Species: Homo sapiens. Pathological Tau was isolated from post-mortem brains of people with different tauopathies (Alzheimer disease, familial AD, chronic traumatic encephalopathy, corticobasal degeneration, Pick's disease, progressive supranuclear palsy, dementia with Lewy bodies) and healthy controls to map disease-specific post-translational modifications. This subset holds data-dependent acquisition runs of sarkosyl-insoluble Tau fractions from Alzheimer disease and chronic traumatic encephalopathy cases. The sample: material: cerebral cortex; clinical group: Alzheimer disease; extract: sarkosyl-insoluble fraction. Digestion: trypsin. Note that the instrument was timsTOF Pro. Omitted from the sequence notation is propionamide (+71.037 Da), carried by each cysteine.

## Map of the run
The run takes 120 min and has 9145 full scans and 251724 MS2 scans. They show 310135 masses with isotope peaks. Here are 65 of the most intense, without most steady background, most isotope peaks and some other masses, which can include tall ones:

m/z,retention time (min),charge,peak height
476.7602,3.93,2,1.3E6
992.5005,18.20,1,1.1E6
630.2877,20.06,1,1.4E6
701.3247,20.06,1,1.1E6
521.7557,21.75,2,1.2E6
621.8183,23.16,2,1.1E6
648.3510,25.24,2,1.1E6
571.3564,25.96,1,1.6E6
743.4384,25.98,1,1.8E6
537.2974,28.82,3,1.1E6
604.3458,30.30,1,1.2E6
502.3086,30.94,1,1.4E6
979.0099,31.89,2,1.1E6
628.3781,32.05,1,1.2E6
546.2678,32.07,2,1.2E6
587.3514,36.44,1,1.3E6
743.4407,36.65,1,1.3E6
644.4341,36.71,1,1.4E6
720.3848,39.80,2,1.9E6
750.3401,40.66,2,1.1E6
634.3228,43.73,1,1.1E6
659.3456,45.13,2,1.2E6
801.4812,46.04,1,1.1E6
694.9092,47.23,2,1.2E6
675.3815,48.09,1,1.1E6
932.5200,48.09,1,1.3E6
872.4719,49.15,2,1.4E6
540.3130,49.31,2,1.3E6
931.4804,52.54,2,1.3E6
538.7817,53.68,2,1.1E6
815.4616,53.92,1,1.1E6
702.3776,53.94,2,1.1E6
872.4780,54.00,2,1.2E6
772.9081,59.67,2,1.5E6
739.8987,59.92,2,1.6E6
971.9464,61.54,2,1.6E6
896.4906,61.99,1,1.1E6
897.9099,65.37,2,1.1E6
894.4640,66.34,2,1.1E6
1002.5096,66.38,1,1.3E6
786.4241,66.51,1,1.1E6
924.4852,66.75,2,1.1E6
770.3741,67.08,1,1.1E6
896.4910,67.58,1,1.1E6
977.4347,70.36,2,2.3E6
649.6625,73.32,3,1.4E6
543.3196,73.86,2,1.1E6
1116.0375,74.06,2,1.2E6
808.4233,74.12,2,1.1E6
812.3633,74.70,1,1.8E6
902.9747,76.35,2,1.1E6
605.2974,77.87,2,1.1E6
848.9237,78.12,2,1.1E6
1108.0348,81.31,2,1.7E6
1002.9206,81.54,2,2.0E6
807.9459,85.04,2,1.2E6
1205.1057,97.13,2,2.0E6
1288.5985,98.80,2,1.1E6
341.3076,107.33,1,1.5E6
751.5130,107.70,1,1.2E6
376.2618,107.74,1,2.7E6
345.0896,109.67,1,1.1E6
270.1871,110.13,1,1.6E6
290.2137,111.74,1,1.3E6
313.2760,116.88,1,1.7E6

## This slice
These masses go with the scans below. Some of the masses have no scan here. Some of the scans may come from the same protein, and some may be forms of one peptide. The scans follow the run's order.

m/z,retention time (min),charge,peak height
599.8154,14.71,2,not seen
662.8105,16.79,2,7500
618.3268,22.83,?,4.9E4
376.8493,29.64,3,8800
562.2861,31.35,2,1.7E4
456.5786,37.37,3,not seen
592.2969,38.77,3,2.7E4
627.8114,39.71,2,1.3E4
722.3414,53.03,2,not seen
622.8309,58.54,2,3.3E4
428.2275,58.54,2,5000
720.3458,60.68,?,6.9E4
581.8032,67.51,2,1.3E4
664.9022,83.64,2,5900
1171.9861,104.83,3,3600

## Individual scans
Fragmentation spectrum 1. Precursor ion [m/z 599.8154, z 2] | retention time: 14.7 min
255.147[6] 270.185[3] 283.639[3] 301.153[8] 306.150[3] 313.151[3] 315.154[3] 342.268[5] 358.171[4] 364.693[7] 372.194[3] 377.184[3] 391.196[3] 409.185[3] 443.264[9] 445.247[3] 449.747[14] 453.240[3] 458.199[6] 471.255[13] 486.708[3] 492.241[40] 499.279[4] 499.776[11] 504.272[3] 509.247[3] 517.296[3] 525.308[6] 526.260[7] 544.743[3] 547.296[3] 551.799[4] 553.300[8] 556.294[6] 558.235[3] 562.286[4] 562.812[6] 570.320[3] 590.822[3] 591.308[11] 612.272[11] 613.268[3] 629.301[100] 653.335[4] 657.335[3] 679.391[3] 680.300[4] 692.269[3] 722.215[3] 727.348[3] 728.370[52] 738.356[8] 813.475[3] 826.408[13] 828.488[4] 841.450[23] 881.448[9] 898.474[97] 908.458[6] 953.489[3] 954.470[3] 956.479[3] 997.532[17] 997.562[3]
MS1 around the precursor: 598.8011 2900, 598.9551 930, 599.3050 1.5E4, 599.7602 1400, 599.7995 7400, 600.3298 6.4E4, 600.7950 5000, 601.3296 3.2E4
Candidate: SNVGLVHTSER
Confidence: 99%
From: SRC kinase signaling inhibitor 1 (SRCIN1, Q9C0H9)
Fragment assignments: 391.196 -> y3; 492.241 -> y4; 629.301 -> y5; 315.154 -> y5^2; 728.370 -> y6; 364.693 -> y6^2; 841.450 -> y7; 898.474 -> y8; 449.747 -> y8^2; 997.532 -> y9; 499.279 -> y9^2; 556.294 -> y10^2; 301.153 -> b3; 358.171 -> b4; 471.255 -> b5; 570.320 -> b6; 612.272 -> y5-NH3; 306.150 -> y5-H2O^2; 881.448 -> y8-NH3; 547.296 -> y10-H2O^2; 453.240 -> b5-H2O; 553.300 -> b6-NH3; 443.264 -> a5; 591.308 -> precursor-NH3^2

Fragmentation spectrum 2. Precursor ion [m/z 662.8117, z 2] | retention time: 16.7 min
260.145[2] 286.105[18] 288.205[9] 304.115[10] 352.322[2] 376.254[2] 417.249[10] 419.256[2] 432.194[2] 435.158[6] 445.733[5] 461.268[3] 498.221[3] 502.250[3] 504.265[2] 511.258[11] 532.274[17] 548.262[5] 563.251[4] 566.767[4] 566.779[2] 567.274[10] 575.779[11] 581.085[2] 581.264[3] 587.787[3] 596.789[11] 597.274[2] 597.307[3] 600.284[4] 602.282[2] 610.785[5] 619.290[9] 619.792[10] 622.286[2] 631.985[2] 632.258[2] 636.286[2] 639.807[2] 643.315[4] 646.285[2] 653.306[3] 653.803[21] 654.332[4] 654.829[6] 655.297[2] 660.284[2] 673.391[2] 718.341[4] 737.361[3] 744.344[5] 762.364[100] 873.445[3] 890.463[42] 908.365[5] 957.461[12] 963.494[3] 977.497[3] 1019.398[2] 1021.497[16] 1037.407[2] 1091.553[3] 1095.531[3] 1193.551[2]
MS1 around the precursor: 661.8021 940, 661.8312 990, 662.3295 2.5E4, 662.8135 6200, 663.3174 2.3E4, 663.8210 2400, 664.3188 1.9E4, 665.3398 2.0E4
Candidate: SSEMKTEDELR
Confidence: 99%
From: Methylglutaconyl-CoA hydratase, mitochondrial (AUH, Q13825)
Fragment assignments: 288.205 -> y2; 417.249 -> y3; 532.274 -> y4; 762.364 -> y6; 890.463 -> y7; 445.733 -> y7^2; 1021.497 -> y8; 511.258 -> y8^2; 575.779 -> y9^2; 619.290 -> y10^2; 304.115 -> b3; 435.158 -> b4; 563.251 -> b5; 908.365 -> b8; 1037.407 -> b9; 643.315 -> y5-H2O; 744.344 -> y6-H2O; 873.445 -> y7-NH3; 502.250 -> y8-H2O^2; 566.767 -> y9-H2O^2; 610.785 -> y10-NH3^2; 286.105 -> b3-H2O; 646.285 -> b6-H2O; 1019.398 -> b9-H2O; 653.803 -> precursor-H2O^2; 260.145 -> int MK; 619.792 -> y10^2+i

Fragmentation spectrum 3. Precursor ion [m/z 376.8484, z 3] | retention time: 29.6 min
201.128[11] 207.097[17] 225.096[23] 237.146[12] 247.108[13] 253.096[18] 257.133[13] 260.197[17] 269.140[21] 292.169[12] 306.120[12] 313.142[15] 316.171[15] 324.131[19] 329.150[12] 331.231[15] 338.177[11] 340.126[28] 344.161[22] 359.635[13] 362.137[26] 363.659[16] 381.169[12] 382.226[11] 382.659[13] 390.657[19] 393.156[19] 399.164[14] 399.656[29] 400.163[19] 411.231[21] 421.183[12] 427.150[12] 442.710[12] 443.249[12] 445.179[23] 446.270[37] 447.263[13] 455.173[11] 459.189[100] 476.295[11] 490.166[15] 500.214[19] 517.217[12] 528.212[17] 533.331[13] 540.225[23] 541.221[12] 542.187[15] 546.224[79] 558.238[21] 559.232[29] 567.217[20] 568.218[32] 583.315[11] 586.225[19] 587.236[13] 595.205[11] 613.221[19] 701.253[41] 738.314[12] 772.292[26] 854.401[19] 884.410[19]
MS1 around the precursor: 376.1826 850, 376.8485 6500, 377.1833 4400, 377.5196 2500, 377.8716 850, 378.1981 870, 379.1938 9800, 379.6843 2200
Candidate: none found

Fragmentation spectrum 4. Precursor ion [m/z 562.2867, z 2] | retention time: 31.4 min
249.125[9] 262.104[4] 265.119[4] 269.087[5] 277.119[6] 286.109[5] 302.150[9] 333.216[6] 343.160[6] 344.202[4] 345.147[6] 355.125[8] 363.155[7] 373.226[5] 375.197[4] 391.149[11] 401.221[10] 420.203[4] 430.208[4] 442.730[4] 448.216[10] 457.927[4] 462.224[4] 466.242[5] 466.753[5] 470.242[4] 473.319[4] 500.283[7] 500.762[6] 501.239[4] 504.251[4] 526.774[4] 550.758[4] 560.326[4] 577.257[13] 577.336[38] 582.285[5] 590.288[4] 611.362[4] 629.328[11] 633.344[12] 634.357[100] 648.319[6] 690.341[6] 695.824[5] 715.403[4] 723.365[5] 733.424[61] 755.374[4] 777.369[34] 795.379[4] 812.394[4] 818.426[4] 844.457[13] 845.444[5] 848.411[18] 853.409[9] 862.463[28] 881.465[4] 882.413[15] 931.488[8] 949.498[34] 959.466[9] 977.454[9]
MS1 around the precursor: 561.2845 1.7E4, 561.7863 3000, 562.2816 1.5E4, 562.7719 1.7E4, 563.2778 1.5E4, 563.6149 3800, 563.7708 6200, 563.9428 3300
Candidate: SSSEVGPFVSK
Confidence: 99%
From: Methylglutaconyl-CoA hydratase, mitochondrial (AUH, Q13825)
Fragment assignments: 333.216 -> y3; 577.336 -> y5; 634.357 -> y6; 733.424 -> y7; 862.463 -> y8; 949.498 -> y9; 262.104 -> b3; 391.149 -> b4; 977.454 -> b10; 715.403 -> y7-H2O; 844.457 -> y8-H2O; 845.444 -> y8-NH3; 931.488 -> y9-H2O; 466.242 -> y9-H2O^2; 363.155 -> a4; 302.150 -> int GPF; 401.221 -> int VGPF

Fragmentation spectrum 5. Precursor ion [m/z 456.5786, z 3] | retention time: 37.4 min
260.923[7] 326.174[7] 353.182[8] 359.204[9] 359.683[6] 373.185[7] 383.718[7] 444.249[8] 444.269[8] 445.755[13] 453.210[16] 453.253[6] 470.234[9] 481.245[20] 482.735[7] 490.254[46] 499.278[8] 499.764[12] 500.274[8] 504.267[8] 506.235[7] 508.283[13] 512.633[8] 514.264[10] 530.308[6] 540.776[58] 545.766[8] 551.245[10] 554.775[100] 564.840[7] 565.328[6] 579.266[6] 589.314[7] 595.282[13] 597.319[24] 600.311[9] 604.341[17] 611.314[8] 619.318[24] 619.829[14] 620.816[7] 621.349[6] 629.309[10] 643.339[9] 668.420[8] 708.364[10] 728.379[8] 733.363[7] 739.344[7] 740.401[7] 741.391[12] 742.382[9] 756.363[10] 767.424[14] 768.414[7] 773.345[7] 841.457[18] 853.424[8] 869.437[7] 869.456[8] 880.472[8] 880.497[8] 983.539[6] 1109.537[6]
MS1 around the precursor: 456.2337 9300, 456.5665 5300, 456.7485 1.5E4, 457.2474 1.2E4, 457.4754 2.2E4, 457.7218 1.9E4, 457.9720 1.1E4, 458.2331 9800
Candidate: QE[Dehydrated]LQNLRDEIK
Confidence: 85%
Also possible: something unlisted [15%]
From: Syntaxin-4 (STX4, Q12846)
Fragment assignments: 504.267 -> y4; 444.249 -> y7^2; 508.283 -> y8^2; 353.182 -> b3; 481.245 -> b4; 595.282 -> b5; 708.364 -> b6; 490.254 -> b8^2; 554.775 -> b9^2; 611.314 -> b10^2; 643.339 -> y5-NH3; 499.278 -> y8-H2O^2; 499.764 -> y8-NH3^2; 545.766 -> b9-H2O^2; 514.264 -> int LRDE

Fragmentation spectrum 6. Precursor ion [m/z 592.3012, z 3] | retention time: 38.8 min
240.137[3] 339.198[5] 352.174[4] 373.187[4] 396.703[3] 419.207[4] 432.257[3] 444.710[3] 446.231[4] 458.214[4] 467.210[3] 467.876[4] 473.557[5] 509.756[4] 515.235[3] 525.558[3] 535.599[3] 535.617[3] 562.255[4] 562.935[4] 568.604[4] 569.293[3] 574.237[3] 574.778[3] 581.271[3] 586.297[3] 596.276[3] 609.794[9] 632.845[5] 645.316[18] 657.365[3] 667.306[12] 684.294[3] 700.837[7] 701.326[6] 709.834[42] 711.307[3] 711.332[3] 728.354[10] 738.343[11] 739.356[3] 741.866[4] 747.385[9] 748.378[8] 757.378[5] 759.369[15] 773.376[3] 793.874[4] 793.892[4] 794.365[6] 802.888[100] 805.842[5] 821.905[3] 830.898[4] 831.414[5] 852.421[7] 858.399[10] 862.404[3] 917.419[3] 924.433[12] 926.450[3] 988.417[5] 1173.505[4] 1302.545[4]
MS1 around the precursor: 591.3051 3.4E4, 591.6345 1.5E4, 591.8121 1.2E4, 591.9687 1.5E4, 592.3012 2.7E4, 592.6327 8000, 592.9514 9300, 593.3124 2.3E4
Candidate: AVSVEAAERDWEEKR
Confidence: 99%
From: SRC kinase signaling inhibitor 1 (SRCIN1, Q9C0H9)
Fragment assignments: 432.257 -> y3; 747.385 -> y5; 862.404 -> y6; 509.756 -> y7^2; 609.794 -> y9^2; 645.316 -> y10^2; 709.834 -> y11^2; 759.369 -> y12^2; 802.888 -> y13^2; 852.421 -> y14^2; 757.378 -> b8; 700.837 -> y11-H2O^2; 701.326 -> y11-NH3^2; 793.874 -> y13-H2O^2; 240.137 -> b3-H2O; 739.356 -> b8-H2O; 586.297 -> precursor-H2O^3; 458.214 -> int RDW

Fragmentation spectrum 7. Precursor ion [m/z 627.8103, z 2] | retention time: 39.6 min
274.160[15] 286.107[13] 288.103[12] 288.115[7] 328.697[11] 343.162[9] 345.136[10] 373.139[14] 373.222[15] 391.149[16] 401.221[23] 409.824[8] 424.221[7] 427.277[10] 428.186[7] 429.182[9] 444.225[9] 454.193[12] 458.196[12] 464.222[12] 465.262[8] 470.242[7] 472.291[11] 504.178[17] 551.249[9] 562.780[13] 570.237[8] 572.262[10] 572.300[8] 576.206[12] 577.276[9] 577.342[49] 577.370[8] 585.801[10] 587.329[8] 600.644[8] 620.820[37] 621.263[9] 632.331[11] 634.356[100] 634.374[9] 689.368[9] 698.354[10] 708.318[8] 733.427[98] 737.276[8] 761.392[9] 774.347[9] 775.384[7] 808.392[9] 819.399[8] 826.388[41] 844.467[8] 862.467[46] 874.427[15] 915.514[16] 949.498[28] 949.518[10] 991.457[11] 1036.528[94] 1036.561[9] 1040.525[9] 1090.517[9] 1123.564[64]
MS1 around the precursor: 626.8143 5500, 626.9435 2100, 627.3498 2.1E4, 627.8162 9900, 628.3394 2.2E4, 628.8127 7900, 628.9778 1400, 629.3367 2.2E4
Against scan 4, this peptide measures about 131.05 Da heavier. The peaks in common include that scan's y6, y7, y8 and y9.
Candidate: MSSSEVGPFVSK
Confidence: 99%
From: Methylglutaconyl-CoA hydratase, mitochondrial (AUH, Q13825)
Fragment assignments: 634.356 -> y6; 733.427 -> y7; 862.467 -> y8; 949.498 -> y9; 1036.528 -> y10; 1123.564 -> y11; 288.103 -> b3-H2O; 504.178 -> b5-H2O; 391.149 -> int SSSE; 401.221 -> int VGPF

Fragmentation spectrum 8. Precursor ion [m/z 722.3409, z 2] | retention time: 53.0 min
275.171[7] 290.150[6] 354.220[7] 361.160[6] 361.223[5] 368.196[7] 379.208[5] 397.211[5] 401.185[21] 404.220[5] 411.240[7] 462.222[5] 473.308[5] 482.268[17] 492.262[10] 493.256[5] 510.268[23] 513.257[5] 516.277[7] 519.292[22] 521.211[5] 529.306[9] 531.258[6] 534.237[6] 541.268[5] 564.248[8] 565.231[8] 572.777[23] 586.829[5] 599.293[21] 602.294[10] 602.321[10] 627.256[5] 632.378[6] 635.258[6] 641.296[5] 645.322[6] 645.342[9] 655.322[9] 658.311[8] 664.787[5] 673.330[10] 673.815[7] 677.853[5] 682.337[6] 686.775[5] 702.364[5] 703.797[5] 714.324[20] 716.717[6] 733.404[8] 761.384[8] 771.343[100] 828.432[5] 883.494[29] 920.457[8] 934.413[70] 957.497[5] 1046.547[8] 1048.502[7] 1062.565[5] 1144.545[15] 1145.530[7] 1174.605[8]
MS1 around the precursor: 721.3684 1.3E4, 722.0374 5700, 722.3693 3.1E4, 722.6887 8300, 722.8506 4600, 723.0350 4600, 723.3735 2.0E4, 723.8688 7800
Candidate: AGGGGPLYGDGYGFR
Confidence: 99%
From: SRC kinase signaling inhibitor 1 (SRCIN1, Q9C0H9)
Fragment assignments: 379.208 -> y3; 599.293 -> y5; 714.324 -> y6; 771.343 -> y7; 934.413 -> y8; 1144.545 -> y10; 572.777 -> y10^2; 658.311 -> y13^2; 510.268 -> b7; 673.330 -> b8; 492.262 -> b7-H2O; 655.322 -> b8-H2O

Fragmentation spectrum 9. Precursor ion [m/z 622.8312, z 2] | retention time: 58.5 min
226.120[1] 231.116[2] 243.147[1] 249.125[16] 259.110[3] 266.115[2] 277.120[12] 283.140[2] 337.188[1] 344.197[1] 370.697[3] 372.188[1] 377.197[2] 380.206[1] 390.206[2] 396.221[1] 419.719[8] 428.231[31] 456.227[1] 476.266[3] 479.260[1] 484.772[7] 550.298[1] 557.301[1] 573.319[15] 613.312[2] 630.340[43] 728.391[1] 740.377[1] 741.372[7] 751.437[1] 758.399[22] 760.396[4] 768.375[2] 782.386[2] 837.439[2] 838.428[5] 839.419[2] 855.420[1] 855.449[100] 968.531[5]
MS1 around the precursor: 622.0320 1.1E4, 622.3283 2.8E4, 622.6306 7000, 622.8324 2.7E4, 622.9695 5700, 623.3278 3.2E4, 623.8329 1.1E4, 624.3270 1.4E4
Candidate: EFLPQGPVAMR
Confidence: 99%
From: Methylglutaconyl-CoA hydratase, mitochondrial (AUH, Q13825)
Fragment assignments: 377.197 -> y3; 476.266 -> y4; 573.319 -> y5; 630.340 -> y6; 758.399 -> y7; 855.449 -> y8; 428.231 -> y8^2; 968.531 -> y9; 484.772 -> y9^2; 277.120 -> b2; 390.206 -> b3; 613.312 -> y6-NH3; 741.372 -> y7-NH3; 838.428 -> y8-NH3; 419.719 -> y8-NH3^2; 259.110 -> b2-H2O; 249.125 -> a2; 226.120 -> int PQ; 283.140 -> int PQG; 479.260 -> int PQGPV; 550.298 -> int PQGPVA

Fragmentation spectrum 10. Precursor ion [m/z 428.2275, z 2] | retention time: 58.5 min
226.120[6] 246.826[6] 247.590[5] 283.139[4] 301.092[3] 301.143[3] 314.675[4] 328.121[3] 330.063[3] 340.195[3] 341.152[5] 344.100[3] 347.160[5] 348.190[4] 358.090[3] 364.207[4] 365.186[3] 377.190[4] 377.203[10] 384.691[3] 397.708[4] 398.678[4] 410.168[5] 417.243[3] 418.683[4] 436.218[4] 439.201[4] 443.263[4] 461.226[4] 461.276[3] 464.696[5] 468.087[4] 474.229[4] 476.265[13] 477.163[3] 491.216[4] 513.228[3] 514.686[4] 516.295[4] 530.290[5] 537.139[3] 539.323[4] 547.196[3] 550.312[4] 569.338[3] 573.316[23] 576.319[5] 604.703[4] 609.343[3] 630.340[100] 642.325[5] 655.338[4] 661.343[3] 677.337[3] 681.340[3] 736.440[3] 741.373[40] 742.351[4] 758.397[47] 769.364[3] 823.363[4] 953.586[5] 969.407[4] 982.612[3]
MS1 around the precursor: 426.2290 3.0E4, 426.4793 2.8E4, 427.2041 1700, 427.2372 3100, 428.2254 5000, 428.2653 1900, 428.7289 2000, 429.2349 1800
Relative to scan 9, the neutral mass is about 389.21 Da lighter. The peaks in common include scan 9's y4, y5, y6 and y7.
Candidate: PQGPVAMR
Confidence: 99%
From: Methylglutaconyl-CoA hydratase, mitochondrial (AUH, Q13825)
Fragment assignments: 476.265 -> y4; 573.316 -> y5; 630.340 -> y6; 758.397 -> y7; 226.120 -> b2; 283.139 -> b3; 681.340 -> b7; 741.373 -> y7-NH3

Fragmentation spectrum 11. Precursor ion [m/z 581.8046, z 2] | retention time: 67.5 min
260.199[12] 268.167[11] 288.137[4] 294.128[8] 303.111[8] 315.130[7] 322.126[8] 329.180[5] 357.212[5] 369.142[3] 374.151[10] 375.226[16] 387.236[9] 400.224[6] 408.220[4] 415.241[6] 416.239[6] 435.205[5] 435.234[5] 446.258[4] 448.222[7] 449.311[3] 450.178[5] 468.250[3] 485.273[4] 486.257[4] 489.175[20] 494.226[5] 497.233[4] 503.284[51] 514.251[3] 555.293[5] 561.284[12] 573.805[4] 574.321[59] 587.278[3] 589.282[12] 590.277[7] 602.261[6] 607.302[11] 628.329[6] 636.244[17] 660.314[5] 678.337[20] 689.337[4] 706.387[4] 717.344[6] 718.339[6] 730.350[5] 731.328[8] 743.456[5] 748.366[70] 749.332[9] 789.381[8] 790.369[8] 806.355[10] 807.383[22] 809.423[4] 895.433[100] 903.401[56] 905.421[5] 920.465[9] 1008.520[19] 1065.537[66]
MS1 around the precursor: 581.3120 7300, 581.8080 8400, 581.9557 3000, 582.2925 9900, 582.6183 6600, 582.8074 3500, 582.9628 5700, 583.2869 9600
Candidate: PGIFCAGADLK
Confidence: 99%
From: Methylglutaconyl-CoA hydratase, mitochondrial (AUH, Q13825)
Fragment assignments: 260.199 -> y2; 375.226 -> y3; 446.258 -> y4; 503.284 -> y5; 574.321 -> y6; 748.366 -> y7; 895.433 -> y8; 448.222 -> y8^2; 1008.520 -> y9; 1065.537 -> y10; 268.167 -> b3; 415.241 -> b4; 589.282 -> b5; 660.314 -> b6; 717.344 -> b7; 903.401 -> b9; 357.212 -> y3-H2O; 485.273 -> y5-H2O; 486.257 -> y5-NH3; 730.350 -> y7-H2O; 731.328 -> y7-NH3; 561.284 -> a5; 303.111 -> int CAG; 315.130 -> int AGAD; 374.151 -> int CAGA; 435.205 -> int IFC; 450.178 -> int FCAG

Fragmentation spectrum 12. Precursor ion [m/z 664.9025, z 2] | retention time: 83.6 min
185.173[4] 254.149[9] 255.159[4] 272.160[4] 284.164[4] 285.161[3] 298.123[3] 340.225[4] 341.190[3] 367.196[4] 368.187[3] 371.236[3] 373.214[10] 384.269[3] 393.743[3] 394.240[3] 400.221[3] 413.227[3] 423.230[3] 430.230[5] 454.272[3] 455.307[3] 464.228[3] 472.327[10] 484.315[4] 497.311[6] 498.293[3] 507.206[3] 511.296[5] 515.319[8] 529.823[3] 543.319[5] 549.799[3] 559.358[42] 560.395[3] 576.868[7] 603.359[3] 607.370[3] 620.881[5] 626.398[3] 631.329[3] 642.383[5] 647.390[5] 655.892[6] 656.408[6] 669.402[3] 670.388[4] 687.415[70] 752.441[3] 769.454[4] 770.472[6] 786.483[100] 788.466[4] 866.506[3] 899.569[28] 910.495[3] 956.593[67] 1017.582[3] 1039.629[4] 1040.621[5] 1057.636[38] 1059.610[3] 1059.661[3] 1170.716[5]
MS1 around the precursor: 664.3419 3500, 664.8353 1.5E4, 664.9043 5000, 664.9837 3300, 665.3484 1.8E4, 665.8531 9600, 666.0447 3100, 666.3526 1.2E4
Candidate: ASLTGLVQSALLR
Confidence: 99%
From: SRC kinase signaling inhibitor 1 (SRCIN1, Q9C0H9)
Fragment assignments: 472.327 -> y4; 559.358 -> y5; 687.415 -> y6; 786.483 -> y7; 393.743 -> y7^2; 899.569 -> y8; 956.593 -> y9; 1057.636 -> y10; 1170.716 -> y11; 272.160 -> b3; 430.230 -> b5; 543.319 -> b6; 642.383 -> b7; 669.402 -> y6-H2O; 670.388 -> y6-NH3; 769.454 -> y7-NH3; 1039.629 -> y10-H2O; 1040.621 -> y10-NH3; 254.149 -> b3-H2O; 910.495 -> b10-H2O; 515.319 -> a6; 655.892 -> precursor-H2O^2; 400.221 -> int QSAL

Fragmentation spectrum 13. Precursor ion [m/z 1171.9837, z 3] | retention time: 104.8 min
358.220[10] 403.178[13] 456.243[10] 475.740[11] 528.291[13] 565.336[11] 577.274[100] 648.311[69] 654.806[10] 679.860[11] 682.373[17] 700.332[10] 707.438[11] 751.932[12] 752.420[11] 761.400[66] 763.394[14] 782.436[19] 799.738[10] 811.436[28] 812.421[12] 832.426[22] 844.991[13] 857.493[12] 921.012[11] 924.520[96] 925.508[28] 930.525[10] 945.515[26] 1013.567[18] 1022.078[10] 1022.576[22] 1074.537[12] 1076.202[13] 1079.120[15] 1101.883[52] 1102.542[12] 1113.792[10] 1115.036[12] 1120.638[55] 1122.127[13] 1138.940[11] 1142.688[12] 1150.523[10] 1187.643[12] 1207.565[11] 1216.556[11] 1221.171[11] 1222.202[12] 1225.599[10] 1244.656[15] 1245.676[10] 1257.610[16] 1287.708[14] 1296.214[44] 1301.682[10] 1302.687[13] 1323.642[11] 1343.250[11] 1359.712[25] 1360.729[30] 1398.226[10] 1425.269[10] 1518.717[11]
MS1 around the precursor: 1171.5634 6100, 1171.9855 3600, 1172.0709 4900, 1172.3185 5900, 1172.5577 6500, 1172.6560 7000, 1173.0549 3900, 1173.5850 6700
Candidate: AVINDIANLPVPTIAAIDGLALGGGLELALACDIR
Confidence: 90%
From: Methylglutaconyl-CoA hydratase, mitochondrial (AUH, Q13825)
Fragment assignments: 577.274 -> y4; 648.311 -> y5; 761.400 -> y6; 832.426 -> y7; 945.515 -> y8; 1187.643 -> y10; 1244.656 -> y11; 1301.682 -> y12; 679.860 -> y13^2; 811.436 -> b8; 924.520 -> b9; 1120.638 -> b11; 763.394 -> y15-NH3^2; 1343.250 -> y27-H2O^2; 456.243 -> int INDI; 1302.687 -> y12+i

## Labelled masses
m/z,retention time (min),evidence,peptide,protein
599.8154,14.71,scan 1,SNVGLVHTSER,SRCIN1
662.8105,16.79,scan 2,SSEMKTEDELR,AUH
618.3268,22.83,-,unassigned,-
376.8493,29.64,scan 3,unassigned,-
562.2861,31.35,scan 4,SSSEVGPFVSK,AUH
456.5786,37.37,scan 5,QE[Dehydrated]LQNLRDEIK,STX4
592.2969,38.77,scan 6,AVSVEAAERDWEEKR,SRCIN1
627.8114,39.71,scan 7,MSSSEVGPFVSK,AUH
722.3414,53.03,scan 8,AGGGGPLYGDGYGFR,SRCIN1
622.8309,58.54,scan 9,EFLPQGPVAMR,AUH
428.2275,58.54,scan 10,PQGPVAMR,AUH
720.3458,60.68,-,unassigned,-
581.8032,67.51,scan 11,PGIFCAGADLK,AUH
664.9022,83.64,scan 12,ASLTGLVQSALLR,SRCIN1
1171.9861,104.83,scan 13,AVINDIANLPVPTIAAIDGLALGGGLELALACDIR,AUH

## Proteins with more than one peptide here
- Scans 1, 6, 8 and 12: 4 peptides of SRC kinase signaling inhibitor 1 (SRCIN1, Q9C0H9). These scans cover residues 45-55, 455-469, 578-590 and 905-919 of its 1183 residues.
- Scans 2, 4, 7, 9, 10, 11 and 13: 7 peptides of Methylglutaconyl-CoA hydratase, mitochondrial (AUH, Q13825). These scans cover residues 68-78, 134-144, 149-160, 163-197 and 277-287 of its 339 residues.